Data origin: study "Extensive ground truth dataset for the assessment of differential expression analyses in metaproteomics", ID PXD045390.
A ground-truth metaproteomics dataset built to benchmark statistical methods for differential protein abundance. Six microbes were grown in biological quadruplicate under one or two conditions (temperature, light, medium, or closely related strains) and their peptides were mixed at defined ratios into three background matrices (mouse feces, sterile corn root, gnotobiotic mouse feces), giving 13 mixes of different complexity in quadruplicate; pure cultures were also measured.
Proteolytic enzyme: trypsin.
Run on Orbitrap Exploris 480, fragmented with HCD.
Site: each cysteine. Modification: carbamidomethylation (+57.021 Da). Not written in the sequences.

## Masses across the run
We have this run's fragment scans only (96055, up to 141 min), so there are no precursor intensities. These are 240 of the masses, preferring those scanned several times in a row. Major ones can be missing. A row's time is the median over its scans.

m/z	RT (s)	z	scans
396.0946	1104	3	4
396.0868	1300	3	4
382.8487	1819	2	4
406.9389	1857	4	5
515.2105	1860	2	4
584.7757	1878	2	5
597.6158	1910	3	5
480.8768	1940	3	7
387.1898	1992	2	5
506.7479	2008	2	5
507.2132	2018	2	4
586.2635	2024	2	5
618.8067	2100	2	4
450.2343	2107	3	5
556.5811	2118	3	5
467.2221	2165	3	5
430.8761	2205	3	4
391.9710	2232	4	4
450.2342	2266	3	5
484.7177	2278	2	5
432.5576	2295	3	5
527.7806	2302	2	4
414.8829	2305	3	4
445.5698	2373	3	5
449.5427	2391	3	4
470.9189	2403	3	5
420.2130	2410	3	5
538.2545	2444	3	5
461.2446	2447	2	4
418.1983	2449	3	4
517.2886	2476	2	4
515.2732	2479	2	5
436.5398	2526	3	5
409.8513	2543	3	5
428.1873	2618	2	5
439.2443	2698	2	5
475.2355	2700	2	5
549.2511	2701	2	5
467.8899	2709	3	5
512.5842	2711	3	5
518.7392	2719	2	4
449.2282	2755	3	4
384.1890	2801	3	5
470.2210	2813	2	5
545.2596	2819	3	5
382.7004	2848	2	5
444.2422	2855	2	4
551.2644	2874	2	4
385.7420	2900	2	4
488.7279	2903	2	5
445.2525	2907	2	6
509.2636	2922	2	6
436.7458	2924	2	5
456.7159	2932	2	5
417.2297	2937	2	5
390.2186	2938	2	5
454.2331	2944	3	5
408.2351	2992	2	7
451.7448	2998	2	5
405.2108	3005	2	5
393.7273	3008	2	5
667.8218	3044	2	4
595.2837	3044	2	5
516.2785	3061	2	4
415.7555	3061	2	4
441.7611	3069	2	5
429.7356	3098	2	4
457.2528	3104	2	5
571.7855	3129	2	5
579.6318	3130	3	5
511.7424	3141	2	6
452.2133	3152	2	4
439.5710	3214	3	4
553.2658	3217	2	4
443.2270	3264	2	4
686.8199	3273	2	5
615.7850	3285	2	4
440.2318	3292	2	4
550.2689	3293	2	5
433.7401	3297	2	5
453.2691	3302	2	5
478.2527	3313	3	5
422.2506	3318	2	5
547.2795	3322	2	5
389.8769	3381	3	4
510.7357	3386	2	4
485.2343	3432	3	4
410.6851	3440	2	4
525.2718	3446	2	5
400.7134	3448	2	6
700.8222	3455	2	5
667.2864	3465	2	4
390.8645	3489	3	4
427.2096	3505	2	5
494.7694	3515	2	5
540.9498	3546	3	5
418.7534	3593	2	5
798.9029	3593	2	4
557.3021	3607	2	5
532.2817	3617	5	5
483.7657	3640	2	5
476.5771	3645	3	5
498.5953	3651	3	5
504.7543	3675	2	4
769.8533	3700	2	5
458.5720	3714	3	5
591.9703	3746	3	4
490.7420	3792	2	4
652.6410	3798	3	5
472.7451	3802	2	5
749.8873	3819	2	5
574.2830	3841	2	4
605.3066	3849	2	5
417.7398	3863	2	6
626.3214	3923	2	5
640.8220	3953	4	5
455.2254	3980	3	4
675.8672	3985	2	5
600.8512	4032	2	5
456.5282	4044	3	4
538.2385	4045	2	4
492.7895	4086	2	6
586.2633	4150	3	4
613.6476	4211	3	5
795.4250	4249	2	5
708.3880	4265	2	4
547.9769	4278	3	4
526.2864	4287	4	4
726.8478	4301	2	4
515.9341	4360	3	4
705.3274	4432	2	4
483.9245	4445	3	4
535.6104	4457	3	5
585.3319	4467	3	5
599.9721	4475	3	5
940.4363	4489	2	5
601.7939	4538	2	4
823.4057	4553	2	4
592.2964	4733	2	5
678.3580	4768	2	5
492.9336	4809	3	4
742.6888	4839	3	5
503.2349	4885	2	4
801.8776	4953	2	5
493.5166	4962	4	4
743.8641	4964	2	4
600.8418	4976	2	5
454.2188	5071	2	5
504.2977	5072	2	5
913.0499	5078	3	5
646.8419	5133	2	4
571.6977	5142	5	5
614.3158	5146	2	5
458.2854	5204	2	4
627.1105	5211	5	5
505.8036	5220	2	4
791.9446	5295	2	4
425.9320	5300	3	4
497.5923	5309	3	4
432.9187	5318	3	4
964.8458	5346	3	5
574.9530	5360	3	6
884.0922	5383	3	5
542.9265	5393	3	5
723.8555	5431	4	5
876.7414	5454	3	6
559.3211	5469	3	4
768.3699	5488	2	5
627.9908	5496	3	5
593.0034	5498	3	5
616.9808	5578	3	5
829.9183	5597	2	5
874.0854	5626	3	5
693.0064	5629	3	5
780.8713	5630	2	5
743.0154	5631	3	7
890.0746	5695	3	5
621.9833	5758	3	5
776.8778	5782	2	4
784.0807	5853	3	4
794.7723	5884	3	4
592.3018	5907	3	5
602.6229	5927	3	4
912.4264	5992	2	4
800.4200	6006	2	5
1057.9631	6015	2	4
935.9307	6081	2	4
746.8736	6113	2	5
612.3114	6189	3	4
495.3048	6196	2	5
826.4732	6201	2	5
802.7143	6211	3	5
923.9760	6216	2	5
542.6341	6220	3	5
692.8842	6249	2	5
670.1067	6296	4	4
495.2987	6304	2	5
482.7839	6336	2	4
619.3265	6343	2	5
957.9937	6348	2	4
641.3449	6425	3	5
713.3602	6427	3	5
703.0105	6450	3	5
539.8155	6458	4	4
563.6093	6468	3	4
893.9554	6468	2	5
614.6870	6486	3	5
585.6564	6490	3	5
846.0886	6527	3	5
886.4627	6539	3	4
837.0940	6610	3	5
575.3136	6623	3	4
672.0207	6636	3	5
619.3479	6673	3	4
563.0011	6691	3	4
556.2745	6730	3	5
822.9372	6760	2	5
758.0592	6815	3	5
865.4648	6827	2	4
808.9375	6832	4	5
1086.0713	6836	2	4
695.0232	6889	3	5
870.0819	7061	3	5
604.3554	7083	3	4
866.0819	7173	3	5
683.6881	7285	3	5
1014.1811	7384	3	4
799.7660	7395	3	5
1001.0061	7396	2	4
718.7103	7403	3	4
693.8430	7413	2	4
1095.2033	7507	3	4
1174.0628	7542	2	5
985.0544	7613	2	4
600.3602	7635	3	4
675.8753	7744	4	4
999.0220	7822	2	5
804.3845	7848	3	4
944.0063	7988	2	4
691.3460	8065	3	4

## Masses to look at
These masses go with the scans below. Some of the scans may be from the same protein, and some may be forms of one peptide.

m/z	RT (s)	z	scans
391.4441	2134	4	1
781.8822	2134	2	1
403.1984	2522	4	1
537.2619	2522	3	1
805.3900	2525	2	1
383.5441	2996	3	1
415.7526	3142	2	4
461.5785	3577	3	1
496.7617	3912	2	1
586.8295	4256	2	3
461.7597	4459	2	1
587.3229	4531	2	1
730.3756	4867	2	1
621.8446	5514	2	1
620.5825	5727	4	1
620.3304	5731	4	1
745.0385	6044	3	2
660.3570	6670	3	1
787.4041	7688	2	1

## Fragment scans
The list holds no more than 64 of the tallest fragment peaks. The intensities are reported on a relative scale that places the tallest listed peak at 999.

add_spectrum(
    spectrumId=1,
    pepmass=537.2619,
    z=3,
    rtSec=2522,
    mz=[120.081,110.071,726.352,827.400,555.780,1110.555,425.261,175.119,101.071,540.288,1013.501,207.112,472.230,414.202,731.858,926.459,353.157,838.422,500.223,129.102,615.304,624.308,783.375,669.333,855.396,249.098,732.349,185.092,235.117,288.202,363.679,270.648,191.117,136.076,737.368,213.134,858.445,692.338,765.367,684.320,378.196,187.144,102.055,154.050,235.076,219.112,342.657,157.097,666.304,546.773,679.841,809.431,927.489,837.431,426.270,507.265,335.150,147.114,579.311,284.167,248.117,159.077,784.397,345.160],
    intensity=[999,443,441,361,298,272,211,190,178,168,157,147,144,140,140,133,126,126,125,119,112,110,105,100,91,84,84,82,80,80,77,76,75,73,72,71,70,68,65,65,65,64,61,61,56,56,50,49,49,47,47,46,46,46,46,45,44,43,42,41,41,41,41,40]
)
Interpretation: FSQHPSVTGEDHIR
Confidence: very strong
Annotation:
* 120.081 = immonium F
* 110.071 = immonium H
* 726.352 = y6
* 827.400 = y7
* 555.780 = y10++
* 1110.555 = y10
* 425.261 = y3
* 175.119 = y1
* 101.071 = immonium Q
* 540.288 = y4
* 1013.501 = y9
* 207.112 = a2
* 472.230 = a4
* 414.202 = y7++
* 731.858 = y13++
* 353.157 = internal SQH
* 500.223 = b4
* 615.304 = y11-H2O++
* 624.308 = y11++
* 783.375 = b7
* 669.333 = y5
* 185.092 = internal PS
* 235.117 = internal HP
* 288.202 = y2
* 363.679 = y6++
* 270.648 = y4++
* 213.134 = y3++
* 765.367 = b7-H2O
* 102.055 = immonium E
* 342.657 = b6++
* 157.097 = internal PS-CO
* 666.304 = b6-H2O
* 546.773 = y10-H2O++
* 159.077 = internal TG

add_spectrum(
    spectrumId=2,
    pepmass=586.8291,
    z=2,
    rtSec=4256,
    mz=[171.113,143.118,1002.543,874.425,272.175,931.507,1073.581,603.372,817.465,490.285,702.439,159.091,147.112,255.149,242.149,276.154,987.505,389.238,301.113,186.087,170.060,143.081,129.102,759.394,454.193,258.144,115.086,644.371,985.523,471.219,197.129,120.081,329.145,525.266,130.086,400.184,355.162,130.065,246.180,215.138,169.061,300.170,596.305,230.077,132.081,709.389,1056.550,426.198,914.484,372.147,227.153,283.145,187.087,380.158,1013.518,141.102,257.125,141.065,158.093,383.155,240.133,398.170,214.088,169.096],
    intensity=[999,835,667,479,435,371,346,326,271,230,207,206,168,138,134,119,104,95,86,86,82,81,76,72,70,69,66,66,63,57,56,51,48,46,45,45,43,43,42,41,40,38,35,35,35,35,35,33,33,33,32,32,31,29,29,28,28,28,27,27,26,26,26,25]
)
Interpretation: VAANDVLTIEK
Confidence: very strong
Annotation:
* 171.113 = b2
* 143.118 = a2
* 1002.543 = y9
* 931.507 = y8
* 1073.581 = y10
* 603.372 = y5
* 817.465 = y7
* 490.285 = y4
* 702.439 = y6
* 147.112 = y1
* 242.149 = b3
* 276.154 = y2
* 389.238 = y3
* 301.113 = internal AND
* 186.087 = internal AN
* 143.081 = internal AA
* 129.102 = y1-H2O
* 454.193 = b5-NH3
* 258.144 = y2-H2O
* 115.086 = internal AA-CO
* 985.523 = y9-NH3
* 471.219 = b5
* 197.129 = internal LT-H2O
* 329.145 = internal NDV
* 130.086 = y1-NH3
* 400.184 = internal ANDV
* 215.138 = internal LT
* 230.077 = internal ND
* 1056.550 = y10-NH3
* 914.484 = y8-NH3
* 372.147 = internal AAND
* 257.125 = internal AAN
* 158.093 = internal AN-CO
Probable co-eluting peptide: WIDDGNNIVK, 2+, precursor 587.30. Ions: y2 246.180, b2 300.170, y6 644.371, y7 759.394, y8 874.425, y9 987.505

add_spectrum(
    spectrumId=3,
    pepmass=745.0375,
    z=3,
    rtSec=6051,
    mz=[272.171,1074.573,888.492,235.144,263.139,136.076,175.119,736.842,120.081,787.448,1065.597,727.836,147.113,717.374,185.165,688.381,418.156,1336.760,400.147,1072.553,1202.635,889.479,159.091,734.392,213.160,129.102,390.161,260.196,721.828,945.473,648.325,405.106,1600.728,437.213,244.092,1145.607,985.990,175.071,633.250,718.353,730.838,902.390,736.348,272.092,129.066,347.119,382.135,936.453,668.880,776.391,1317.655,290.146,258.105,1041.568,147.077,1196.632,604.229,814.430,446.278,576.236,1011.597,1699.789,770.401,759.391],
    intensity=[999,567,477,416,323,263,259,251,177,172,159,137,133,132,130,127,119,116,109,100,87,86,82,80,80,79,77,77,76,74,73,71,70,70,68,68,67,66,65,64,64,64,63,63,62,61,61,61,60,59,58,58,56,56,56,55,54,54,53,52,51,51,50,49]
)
Interpretation: YVVDCEMPVVVQDAIKDPR
Confidence: strong
Annotation:
* 272.171 = y2
* 235.144 = a2
* 263.139 = b2
* 136.076 = immonium Y
* 175.119 = y1
* 1336.760 = y12
* 405.106 = internal DCE
* 985.990 = y17++
* 936.453 = y16++
* 668.880 = y12++
* 1041.568 = y9

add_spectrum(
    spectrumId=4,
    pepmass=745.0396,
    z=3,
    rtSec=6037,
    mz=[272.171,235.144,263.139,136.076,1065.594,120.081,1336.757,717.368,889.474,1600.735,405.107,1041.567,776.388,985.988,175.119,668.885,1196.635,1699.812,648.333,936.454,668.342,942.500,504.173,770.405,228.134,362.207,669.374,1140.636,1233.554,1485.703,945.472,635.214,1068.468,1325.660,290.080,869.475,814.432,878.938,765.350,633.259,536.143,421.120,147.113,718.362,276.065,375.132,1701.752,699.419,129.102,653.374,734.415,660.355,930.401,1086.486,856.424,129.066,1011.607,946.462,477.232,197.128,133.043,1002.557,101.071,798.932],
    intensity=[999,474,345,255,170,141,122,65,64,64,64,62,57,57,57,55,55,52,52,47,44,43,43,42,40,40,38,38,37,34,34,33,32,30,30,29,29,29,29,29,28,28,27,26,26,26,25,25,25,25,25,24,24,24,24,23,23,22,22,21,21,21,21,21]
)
Same precursor as scan 3 and at about the same time. Recurring here: scan 3's b2, y1, y2, y9, y12, y12++, y16++ and y17++.
Interpretation: YVVDCEMPVVVQDAIKDPR
Confidence: very strong
Annotation:
* 272.171 = y2
* 235.144 = a2
* 263.139 = b2
* 136.076 = immonium Y
* 1336.757 = y12
* 405.107 = internal DCE
* 1041.567 = y9
* 985.988 = y17++
* 175.119 = y1
* 668.885 = y12++
* 936.454 = y16++
* 942.500 = y8
* 504.173 = internal VDCE
* 228.134 = internal VQ
* 362.207 = b3
* 1140.636 = y10
* 290.080 = internal CE
* 878.938 = y15++
* 421.120 = internal CEM
* 276.065 = internal DC
* 375.132 = internal VDC
* 699.419 = y6
* 477.232 = b4
* 197.128 = internal PV
* 133.043 = immonium C(cam)
* 101.071 = immonium Q
Probable co-eluting peptide: HPLSSQDFSSFLLQAQSSGAK, 3+, precursor 745.71. Ions: y1 147.113, y7 648.333, b7 765.350, y8 776.388, y9 889.474, y10 1002.557, b10 1086.486, b11 1233.554

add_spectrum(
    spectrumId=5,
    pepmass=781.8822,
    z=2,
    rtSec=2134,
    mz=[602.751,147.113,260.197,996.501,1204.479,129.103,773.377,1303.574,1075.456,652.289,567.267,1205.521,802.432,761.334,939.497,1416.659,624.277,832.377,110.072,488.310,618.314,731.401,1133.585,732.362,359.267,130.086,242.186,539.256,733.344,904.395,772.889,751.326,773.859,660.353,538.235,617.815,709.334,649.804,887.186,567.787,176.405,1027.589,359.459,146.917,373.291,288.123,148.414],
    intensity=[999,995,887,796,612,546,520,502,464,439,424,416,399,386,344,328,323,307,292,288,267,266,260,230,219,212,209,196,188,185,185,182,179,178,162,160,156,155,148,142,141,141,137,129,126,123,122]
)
Interpretation: VNDTHGHAAGDEVLK
Confidence: very strong
Annotation:
* 602.751 = b12++
* 147.113 = y1
* 260.197 = y2
* 996.501 = y10
* 1204.479 = b12
* 129.103 = y1-H2O
* 773.377 = precursor-NH3++
* 1303.574 = b13
* 1075.456 = b11
* 652.289 = b13++
* 802.432 = y8
* 761.334 = b7
* 939.497 = y9
* 1416.659 = b14
* 624.277 = b6
* 832.377 = b8
* 110.072 = immonium H
* 488.310 = y4
* 731.401 = y7
* 1133.585 = y11
* 732.362 = y14++
* 359.267 = y3
* 130.086 = y1-NH3
* 242.186 = y2-H2O
* 733.344 = a7
* 772.889 = precursor-H2O++
* 660.353 = y6
* 538.235 = b11++
* 617.815 = y12++

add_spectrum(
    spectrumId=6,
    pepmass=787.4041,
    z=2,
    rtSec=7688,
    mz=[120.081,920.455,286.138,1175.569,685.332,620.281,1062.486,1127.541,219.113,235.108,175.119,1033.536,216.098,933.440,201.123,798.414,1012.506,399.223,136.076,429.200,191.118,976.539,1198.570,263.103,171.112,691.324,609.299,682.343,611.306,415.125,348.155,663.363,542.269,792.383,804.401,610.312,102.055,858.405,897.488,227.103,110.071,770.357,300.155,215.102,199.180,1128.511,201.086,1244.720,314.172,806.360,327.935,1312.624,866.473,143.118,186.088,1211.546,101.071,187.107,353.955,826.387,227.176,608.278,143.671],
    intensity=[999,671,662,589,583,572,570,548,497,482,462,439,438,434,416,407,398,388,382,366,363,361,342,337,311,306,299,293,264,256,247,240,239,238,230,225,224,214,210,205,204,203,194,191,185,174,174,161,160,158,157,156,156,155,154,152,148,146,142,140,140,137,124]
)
Interpretation: DIGILEELAGAAMDR
Confidence: weak
Next best: DLGILEELAGAAMDR - very weak
Annotation (top candidate):
* 286.138 = b3
* 1175.569 = y11
* 620.281 = y6
* 1062.486 = y10
* 175.119 = y1
* 933.440 = y9
* 201.123 = a2
* 399.223 = b4
* 691.324 = y7
* 804.401 = y8
* 102.055 = immonium E
* 314.172 = internal ELA
Probable co-eluting peptide: DFNADDVIFSFER, 2+, precursor 787.86. Ions: b2 263.103, y5 685.332, y6 798.414, y8 1012.506, y9 1127.541, y10 1198.570

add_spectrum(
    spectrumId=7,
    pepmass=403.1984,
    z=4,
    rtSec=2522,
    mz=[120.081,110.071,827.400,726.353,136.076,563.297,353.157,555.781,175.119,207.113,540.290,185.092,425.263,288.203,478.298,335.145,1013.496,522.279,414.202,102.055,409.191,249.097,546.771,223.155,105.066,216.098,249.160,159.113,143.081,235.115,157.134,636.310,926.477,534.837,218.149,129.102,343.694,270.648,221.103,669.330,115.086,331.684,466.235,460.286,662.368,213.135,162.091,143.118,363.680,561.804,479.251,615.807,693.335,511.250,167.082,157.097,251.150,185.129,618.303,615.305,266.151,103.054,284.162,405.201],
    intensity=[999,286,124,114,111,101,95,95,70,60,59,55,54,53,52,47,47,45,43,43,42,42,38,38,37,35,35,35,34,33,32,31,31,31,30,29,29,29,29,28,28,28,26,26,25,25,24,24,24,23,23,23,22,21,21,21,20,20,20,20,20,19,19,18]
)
Same neutral mass as scan 1, in a different charge state and at about the same time. The peaks in common include scan 1's y4++, y5, y6, y6++, y7, y7++, y9 and y10++.
Interpretation: FSQHPSVTGEDHIR
Confidence: very strong
Annotation:
* 120.081 = immonium F
* 110.071 = immonium H
* 827.400 = y7
* 726.353 = y6
* 353.157 = internal SQH
* 555.781 = y10++
* 175.119 = y1
* 207.113 = a2
* 540.290 = y4
* 185.092 = internal PS
* 425.263 = y3
* 288.203 = y2
* 335.145 = internal SQH-H2O
* 1013.496 = y9
* 522.279 = y4-H2O
* 414.202 = y7++
* 102.055 = immonium E
* 546.771 = y10-H2O++
* 223.155 = internal HI-CO
* 216.098 = internal SQ
* 926.477 = y8
* 270.648 = y4++
* 669.330 = y5
* 213.135 = y3++
* 363.680 = y6++
* 615.807 = y11-H2O++ M+1
* 167.082 = internal PS-H2O
* 157.097 = internal PS-CO
* 251.150 = internal HI
* 615.305 = y11-H2O++
* 266.151 = internal PSV-H2O
* 284.162 = internal PSV
* 405.201 = y7-H2O++

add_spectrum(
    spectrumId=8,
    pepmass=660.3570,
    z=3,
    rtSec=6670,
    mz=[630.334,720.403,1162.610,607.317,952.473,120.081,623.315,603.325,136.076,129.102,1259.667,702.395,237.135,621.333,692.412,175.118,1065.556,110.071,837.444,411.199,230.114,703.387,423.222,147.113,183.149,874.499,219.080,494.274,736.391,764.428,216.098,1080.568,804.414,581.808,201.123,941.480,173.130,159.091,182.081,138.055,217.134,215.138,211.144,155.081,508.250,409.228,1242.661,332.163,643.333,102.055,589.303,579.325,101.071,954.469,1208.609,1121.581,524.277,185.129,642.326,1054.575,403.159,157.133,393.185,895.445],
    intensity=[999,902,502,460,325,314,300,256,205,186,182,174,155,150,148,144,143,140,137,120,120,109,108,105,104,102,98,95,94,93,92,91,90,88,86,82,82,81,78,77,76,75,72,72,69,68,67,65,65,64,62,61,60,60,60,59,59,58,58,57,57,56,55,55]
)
Interpretation: VHSSPVLPPLDTLETFAR
Confidence: very strong
Annotation:
* 630.334 = y11++
* 720.403 = b7
* 1162.610 = y10
* 607.317 = b6
* 952.473 = y8
* 120.081 = immonium F
* 623.315 = y5
* 1259.667 = y11
* 702.395 = b7-H2O
* 237.135 = b2
* 621.333 = y11-H2O++
* 692.412 = a7
* 175.118 = y1
* 1065.556 = y9
* 110.071 = immonium H
* 837.444 = y7
* 411.199 = b4
* 423.222 = internal PPLD
* 183.149 = internal LP-CO
* 494.274 = y4
* 736.391 = y6
* 581.808 = y10++
* 215.138 = internal TL
* 211.144 = internal LP
* 508.250 = b5
* 409.228 = b8++
* 102.055 = immonium E
* 589.303 = b6-H2O
* 579.325 = a6
* 524.277 = y9-H2O++
* 393.185 = b4-H2O

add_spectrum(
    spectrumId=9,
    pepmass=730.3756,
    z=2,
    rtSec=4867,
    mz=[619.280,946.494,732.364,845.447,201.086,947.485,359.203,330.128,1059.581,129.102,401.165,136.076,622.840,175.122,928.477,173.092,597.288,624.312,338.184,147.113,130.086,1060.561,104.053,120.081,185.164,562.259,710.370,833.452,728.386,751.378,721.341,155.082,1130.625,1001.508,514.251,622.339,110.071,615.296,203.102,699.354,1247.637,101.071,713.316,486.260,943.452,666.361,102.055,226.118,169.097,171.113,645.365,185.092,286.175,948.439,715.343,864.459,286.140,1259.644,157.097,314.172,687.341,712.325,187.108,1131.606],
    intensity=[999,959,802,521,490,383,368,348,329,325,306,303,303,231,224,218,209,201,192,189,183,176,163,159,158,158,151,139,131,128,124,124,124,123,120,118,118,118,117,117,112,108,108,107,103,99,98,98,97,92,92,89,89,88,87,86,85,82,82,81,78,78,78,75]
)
Interpretation: AEEALTLLGNSGER
Confidence: very strong
Annotation:
* 619.280 = y6
* 946.494 = y9
* 732.364 = y7
* 845.447 = y8
* 201.086 = b2
* 330.128 = b3
* 1059.581 = y10
* 401.165 = b4
* 175.122 = y1
* 928.477 = y9-H2O
* 173.092 = a2
* 597.288 = b6-H2O
* 562.259 = y5
* 710.370 = b7-H2O
* 728.386 = b7
* 1130.625 = y11
* 514.251 = b5
* 615.296 = b6
* 486.260 = a5
* 102.055 = immonium E
* 171.113 = internal LG
* 286.175 = internal ALT
* 715.343 = y7-NH3
* 1259.644 = y12
* 314.172 = internal EAL

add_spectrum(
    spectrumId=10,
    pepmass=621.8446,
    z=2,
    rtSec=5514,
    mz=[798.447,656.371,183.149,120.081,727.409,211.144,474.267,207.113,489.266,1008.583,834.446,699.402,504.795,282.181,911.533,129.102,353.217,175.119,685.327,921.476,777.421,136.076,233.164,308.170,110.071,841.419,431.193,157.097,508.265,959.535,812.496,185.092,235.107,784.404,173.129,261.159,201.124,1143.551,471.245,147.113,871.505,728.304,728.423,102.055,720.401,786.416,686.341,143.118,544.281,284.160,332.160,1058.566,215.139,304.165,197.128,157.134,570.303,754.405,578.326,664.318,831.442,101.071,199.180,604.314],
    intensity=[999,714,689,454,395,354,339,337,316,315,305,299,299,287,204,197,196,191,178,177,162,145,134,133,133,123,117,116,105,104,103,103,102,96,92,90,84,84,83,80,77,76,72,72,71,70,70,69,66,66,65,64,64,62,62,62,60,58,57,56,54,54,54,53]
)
Interpretation: SFPIAAPALAER
Confidence: very strong
Annotation:
* 798.447 = y8
* 656.371 = y6
* 120.081 = immonium F
* 727.409 = y7
* 207.113 = a2
* 1008.583 = y10
* 504.795 = y10++
* 282.181 = internal PIA
* 911.533 = y9
* 353.217 = internal PIAA
* 175.119 = y1
* 235.107 = b2
* 102.055 = immonium E
* 332.160 = b3
* 304.165 = y2
* 578.326 = y11++
Probable co-eluting peptide: GIHYVDVGTSGGVFGLER, 3+, precursor 621.65. Ions: b3 308.170, y4 474.267, b5 570.303, b6 685.327, y6 720.401, y7 777.421, y8 834.446, b8 841.419, y9 921.476

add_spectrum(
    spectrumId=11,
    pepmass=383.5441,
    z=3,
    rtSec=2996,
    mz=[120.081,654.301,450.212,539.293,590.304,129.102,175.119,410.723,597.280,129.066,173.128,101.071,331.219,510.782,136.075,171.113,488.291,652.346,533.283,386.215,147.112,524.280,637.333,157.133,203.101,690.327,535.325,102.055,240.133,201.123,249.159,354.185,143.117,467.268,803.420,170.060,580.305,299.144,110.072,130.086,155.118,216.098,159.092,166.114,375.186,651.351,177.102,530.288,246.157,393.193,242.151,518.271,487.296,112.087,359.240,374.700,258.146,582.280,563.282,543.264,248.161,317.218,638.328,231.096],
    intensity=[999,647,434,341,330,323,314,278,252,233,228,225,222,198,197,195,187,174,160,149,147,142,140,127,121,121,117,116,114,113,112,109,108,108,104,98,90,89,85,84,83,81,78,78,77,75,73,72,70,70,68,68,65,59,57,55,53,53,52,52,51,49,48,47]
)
Interpretation: AGSILFNDRR
Confidence: very strong
Annotation:
* 120.081 = immonium F
* 539.293 = y9++
* 175.119 = y1
* 410.723 = y6++
* 129.066 = b2
* 101.071 = a2
* 331.219 = y2
* 510.782 = y8++
* 690.327 = y5-NH3
* 240.133 = internal GSI-H2O
* 354.185 = y5++
* 467.268 = y7++
* 803.420 = y6-NH3
* 216.098 = b3
* 166.114 = y2++
* 530.288 = y9-H2O++
* 112.087 = immonium R-NH3
* 258.146 = internal GSI
* 543.264 = y4-NH3
Probable co-eluting peptide: LGFGAM[Oxidation]R, 2+, precursor 384.20. Ions: b2 171.113, y3 393.193, y4 450.212, y5 597.280, y6 654.301

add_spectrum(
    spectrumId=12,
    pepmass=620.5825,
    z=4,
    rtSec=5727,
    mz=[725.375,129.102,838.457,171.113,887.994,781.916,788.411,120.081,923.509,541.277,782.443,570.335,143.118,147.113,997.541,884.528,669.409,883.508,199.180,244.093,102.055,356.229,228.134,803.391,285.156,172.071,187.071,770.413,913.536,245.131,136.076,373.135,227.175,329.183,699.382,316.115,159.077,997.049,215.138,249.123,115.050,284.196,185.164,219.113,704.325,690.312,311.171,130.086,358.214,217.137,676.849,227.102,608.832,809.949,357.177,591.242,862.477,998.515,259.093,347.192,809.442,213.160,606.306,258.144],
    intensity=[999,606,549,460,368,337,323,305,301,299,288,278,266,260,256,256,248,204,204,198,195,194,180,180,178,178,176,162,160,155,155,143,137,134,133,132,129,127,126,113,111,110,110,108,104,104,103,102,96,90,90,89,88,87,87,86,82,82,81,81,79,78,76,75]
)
Interpretation: LGGEEFAVILPHVDREGAAAVAEK as its M+1 isotope
Confidence: very strong
Annotation:
* 725.375 = y14++
* 129.102 = y1-H2O
* 838.457 = y16++
* 171.113 = b2
* 887.994 = y17++
* 781.916 = y15++
* 120.081 = immonium F
* 923.509 = y18++
* 143.118 = a2
* 147.113 = y1
* 199.180 = internal IL-CO
* 244.093 = internal GGE
* 102.055 = immonium E
* 228.134 = b3
* 803.391 = b8
* 187.071 = internal GE
* 373.135 = internal GGEE
* 227.175 = internal IL
* 329.183 = y3-H2O
* 316.115 = internal GEE
* 159.077 = internal GE-CO
* 997.049 = y19++
* 115.050 = internal GG
* 284.196 = internal AVI
* 185.164 = internal VI-CO
* 219.113 = internal FA
* 704.325 = b7
* 130.086 = y1-NH3
* 676.849 = y13++
* 357.177 = b4
* 259.093 = internal EE
* 347.192 = y3
* 213.160 = internal VI
* 258.144 = y2-H2O

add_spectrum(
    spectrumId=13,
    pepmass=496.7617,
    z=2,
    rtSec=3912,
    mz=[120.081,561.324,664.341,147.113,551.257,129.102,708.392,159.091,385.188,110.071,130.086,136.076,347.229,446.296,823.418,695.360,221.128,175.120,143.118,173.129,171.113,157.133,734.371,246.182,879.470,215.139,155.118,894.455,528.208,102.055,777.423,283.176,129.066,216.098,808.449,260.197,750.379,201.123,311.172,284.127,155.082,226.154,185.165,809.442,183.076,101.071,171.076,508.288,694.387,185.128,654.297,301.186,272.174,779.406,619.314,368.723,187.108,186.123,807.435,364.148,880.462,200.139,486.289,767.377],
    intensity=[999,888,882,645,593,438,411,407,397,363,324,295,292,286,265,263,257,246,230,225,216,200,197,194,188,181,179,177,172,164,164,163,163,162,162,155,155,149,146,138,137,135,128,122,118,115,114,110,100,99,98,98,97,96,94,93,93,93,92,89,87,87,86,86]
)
Relative to scan 11, the neutral mass is about 156.10 Da lighter. Shared peaks include that scan's b2, b3 and y1.
Interpretation: AGSILFNDR
Confidence: very strong
Annotation:
* 120.081 = immonium F
* 664.341 = y5
* 551.257 = y4
* 175.120 = y1
* 777.423 = y6
* 129.066 = b2
* 216.098 = b3
* 311.172 = b4-H2O
* 101.071 = a2

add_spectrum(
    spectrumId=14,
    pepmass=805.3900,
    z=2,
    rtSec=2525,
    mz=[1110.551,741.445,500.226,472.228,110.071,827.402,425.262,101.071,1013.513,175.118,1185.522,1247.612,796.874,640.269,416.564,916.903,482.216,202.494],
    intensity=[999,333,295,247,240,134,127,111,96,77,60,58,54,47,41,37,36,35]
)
The same neutral mass as scan 7, at another charge and at about the same time. Shared peaks include that scan's y1, y3, y7 and y9.
Interpretation: FSQHPSVTGEDHIR
Confidence: strong
Annotation:
* 1110.551 = y10
* 500.226 = b4
* 472.228 = a4
* 110.071 = immonium H
* 827.402 = y7
* 425.262 = y3
* 101.071 = immonium Q
* 1013.513 = y9
* 175.118 = y1
* 1185.522 = b11
* 1247.612 = y11
* 796.874 = precursor-NH3++
* 482.216 = b4-H2O

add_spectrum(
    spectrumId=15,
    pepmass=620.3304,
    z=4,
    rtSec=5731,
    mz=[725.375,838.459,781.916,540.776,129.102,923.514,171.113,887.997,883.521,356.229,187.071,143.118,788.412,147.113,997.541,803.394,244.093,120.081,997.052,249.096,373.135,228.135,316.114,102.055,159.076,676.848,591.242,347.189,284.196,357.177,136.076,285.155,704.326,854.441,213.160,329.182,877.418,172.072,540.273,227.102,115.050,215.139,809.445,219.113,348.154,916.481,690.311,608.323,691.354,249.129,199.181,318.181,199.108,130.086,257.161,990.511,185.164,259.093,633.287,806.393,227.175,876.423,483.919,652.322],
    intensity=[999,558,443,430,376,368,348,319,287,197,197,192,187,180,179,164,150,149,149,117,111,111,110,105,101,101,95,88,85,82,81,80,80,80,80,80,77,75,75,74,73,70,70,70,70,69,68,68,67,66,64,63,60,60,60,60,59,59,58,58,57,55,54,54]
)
Interpretation: LGGEEFAVILPHVDREGAAAVAEK
Confidence: very strong
Annotation:
* 725.375 = y14++
* 838.459 = y16++
* 781.916 = y15++
* 129.102 = y1-H2O
* 923.514 = y18++
* 171.113 = b2
* 887.997 = y17++
* 187.071 = internal GE
* 143.118 = a2
* 147.113 = y1
* 803.394 = b8
* 244.093 = internal GGE
* 120.081 = immonium F
* 997.052 = y19++
* 373.135 = internal GGEE
* 228.135 = b3
* 316.114 = internal GEE
* 102.055 = immonium E
* 159.076 = internal GE-CO
* 676.848 = y13++
* 347.189 = y3
* 284.196 = internal AVI
* 357.177 = b4
* 704.326 = b7
* 213.160 = internal VI
* 329.182 = y3-H2O
* 115.050 = internal GG
* 219.113 = internal FA
* 348.154 = internal EFA
* 916.481 = b9
* 608.323 = y12++
* 199.181 = internal IL-CO
* 318.181 = internal FAV
* 130.086 = y1-NH3
* 185.164 = internal VI-CO
* 259.093 = internal EE
* 633.287 = b6
* 227.175 = internal IL
* 483.919 = y14+++

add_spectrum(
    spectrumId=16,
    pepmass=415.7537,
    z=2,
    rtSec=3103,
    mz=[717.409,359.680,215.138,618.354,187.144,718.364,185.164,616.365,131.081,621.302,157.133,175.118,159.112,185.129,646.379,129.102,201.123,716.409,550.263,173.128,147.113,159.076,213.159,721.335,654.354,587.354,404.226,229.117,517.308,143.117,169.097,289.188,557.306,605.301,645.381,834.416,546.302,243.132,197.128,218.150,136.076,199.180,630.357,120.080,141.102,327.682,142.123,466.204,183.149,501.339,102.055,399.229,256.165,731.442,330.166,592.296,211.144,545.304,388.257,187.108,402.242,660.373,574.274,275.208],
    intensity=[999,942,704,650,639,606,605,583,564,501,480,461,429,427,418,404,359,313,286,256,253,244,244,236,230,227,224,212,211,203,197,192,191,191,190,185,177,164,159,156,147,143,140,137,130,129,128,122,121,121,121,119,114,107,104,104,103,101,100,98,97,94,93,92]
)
Interpretation: ITDIVAAK
Confidence: very strong
Annotation:
* 717.409 = y7
* 215.138 = b2
* 187.144 = a2
* 616.365 = y6
* 129.102 = y1-H2O
* 201.123 = y2-NH3
* 147.113 = y1
* 289.188 = y3
* 197.128 = b2-H2O
* 218.150 = y2
* 501.339 = y5
* 330.166 = b3
* 388.257 = y4

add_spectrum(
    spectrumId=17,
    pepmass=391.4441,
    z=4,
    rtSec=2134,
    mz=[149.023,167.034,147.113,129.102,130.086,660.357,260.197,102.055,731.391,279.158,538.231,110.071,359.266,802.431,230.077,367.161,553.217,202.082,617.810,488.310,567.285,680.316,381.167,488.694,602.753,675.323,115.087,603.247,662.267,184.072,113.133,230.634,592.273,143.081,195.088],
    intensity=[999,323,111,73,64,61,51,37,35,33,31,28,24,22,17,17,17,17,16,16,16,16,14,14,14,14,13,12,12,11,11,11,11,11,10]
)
Same neutral mass as scan 5, at another charge and at about the same time. Recurring here: that scan's y1, y2, y3, y4, y6, y7, y8 and y12++.
Interpretation: VNDTHGHAAGDEVLK
Confidence: very strong
Annotation:
* 147.113 = y1
* 129.102 = y1-H2O
* 130.086 = y1-NH3
* 660.357 = y6
* 260.197 = y2
* 102.055 = immonium E
* 731.391 = y7
* 538.231 = b11++
* 110.071 = immonium H
* 359.266 = y3
* 802.431 = y8
* 617.810 = y12++
* 488.310 = y4
* 567.285 = y11++
* 381.167 = b7++
* 602.753 = b12++
* 675.323 = y13++

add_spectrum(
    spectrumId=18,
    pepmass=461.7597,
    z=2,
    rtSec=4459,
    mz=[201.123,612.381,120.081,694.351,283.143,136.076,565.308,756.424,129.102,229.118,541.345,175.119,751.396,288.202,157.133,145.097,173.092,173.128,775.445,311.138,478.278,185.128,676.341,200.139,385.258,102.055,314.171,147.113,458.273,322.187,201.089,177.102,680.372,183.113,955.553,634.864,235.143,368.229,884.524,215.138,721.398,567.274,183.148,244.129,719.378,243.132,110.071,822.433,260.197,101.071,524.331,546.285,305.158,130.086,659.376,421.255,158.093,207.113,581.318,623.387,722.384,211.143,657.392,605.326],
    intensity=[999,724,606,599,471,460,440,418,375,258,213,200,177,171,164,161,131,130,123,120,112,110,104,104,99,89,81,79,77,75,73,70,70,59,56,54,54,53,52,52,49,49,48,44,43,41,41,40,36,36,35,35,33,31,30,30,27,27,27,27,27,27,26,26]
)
Interpretation: FYAGVPLR
Confidence: very strong
Annotation:
* 612.381 = y6
* 120.081 = immonium F
* 283.143 = a2
* 136.076 = immonium Y
* 541.345 = y5
* 175.119 = y1
* 288.202 = y2
* 775.445 = y7
* 311.138 = b2
* 385.258 = y3
* 368.229 = y3-NH3
* 158.093 = y1-NH3
Probable co-eluting peptide: IAELAKPIEELR, 3+, precursor 461.27. Ions: b2 185.128, b3 314.171, y4 546.285, y6 756.424, y7 884.524, y8 955.553

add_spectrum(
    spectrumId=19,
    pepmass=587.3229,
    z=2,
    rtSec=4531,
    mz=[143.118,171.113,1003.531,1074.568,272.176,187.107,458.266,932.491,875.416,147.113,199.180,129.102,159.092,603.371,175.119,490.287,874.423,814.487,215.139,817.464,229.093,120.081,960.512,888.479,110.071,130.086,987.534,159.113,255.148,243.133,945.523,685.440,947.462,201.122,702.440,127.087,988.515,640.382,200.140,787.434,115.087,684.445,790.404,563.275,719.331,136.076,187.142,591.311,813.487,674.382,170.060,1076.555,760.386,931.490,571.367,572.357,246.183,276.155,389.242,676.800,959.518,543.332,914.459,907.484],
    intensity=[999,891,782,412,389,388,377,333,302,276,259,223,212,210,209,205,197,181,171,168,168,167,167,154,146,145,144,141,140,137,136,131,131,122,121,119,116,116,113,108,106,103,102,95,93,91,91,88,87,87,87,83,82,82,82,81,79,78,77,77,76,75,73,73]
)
Compared with scan 2, the neutral mass is about 0.99 Da heavier. Shared peaks include that scan's b2, y1, y2, y3, y4, y5, y6 and y7. Moved by the same mass: scan 2's y8 to 932.491, y9 to 1003.531, y10 to 1074.568.
Interpretation: VAAN[Deamidated]DVLTIEK
Confidence: very strong
Annotation:
* 143.118 = a2
* 171.113 = b2
* 1003.531 = y9
* 1074.568 = y10
* 932.491 = y8
* 147.113 = y1
* 129.102 = y1-H2O
* 603.371 = y5
* 490.287 = y4
* 817.464 = y7
* 130.086 = y1-NH3
* 702.440 = y6
* 276.155 = y2
* 389.242 = y3

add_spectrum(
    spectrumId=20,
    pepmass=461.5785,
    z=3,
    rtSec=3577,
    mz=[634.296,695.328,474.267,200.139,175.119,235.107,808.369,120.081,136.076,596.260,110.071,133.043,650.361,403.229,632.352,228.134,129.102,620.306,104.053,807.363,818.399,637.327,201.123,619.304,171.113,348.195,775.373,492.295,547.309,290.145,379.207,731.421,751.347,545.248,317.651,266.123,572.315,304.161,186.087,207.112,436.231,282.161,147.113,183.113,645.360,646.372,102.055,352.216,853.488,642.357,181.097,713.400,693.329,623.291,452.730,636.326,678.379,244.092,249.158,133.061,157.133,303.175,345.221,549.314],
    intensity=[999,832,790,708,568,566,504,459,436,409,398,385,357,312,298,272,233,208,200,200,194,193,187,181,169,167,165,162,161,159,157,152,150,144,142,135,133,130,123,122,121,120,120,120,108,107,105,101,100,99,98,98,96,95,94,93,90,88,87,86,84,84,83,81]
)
Interpretation: AGHLIGTVCAIDR
Confidence: very strong
Annotation:
* 634.296 = y5
* 474.267 = y4
* 175.119 = y1
* 110.071 = immonium H
* 133.043 = immonium C(cam)
* 650.361 = b7
* 403.229 = y3
* 632.352 = b7-H2O
* 492.295 = b5
* 290.145 = y2
* 379.207 = b4
* 731.421 = b8-H2O
* 317.651 = y5++
* 266.123 = b3
* 549.314 = b6

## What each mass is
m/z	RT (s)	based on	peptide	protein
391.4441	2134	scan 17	VNDTHGHAAGDEVLK	diguanylate cyclase (Q1MFX8)
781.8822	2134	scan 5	VNDTHGHAAGDEVLK	diguanylate cyclase (Q1MFX8)
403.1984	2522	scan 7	FSQHPSVTGEDHIR	diguanylate cyclase (Q1MFX8)
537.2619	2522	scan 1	FSQHPSVTGEDHIR	diguanylate cyclase (Q1MFX8)
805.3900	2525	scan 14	FSQHPSVTGEDHIR	diguanylate cyclase (Q1MFX8)
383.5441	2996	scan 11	AGSILFNDRR	diguanylate cyclase (Q1MFX8)
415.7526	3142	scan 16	ITDIVAAK	rplU
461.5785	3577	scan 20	AGHLIGTVCAIDR	diguanylate cyclase (Q1MFX8)
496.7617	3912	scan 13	AGSILFNDR	diguanylate cyclase (Q1MFX8)
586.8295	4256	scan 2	VAANDVLTIEK	rplU
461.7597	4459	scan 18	FYAGVPLR	diguanylate cyclase (Q1MFX8)
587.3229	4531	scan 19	VAAN[Deamidated]DVLTIEK	rplU
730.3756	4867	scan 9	AEEALTLLGNSGER	HTH-type transcriptional regulator TtuA (Q1M8N2)
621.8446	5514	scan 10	SFPIAAPALAER	HTH-type transcriptional regulator TtuA (Q1M8N2)
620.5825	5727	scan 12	LGGEEFAVILPHVDREGAAAVAEK as its M+1 isotope	diguanylate cyclase (Q1MFX8)
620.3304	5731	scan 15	LGGEEFAVILPHVDREGAAAVAEK	diguanylate cyclase (Q1MFX8)
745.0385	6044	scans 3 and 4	YVVDCEMPVVVQDAIKDPR	diguanylate cyclase (Q1MFX8)
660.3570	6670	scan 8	VHSSPVLPPLDTLETFAR	HTH-type transcriptional regulator TtuA (Q1M8N2)
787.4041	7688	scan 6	DIGILEELAGAAMDR (I or L uncertain)	diguanylate cyclase (Q1MFX8)

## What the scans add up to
- Scans 1, 3, 4, 5, 6, 7, 11, 12, 13, 14, 15, 17, 18 and 20: 9 peptides of diguanylate cyclase (RL2657, Q1MFX8, Rhizobium johnstonii). These scans cover residues 87-127, 130-142, 151-165, 217-231, 250-273 and 351-360 of its 417 residues.
- Scans 2, 16 and 19: 2 peptides of Large ribosomal subunit protein bL21 (rplU, Q1MA81, Rhizobium johnstonii). These scans cover residues 14-24 and 98-105 of its 105 residues.
- Scans 8, 9 and 10: 3 peptides of HTH-type transcriptional regulator TtuA (pRL90071, Q1M8N2, Rhizobium johnstonii). These scans cover residues 2-19, 76-89 and 165-176 of its 309 residues.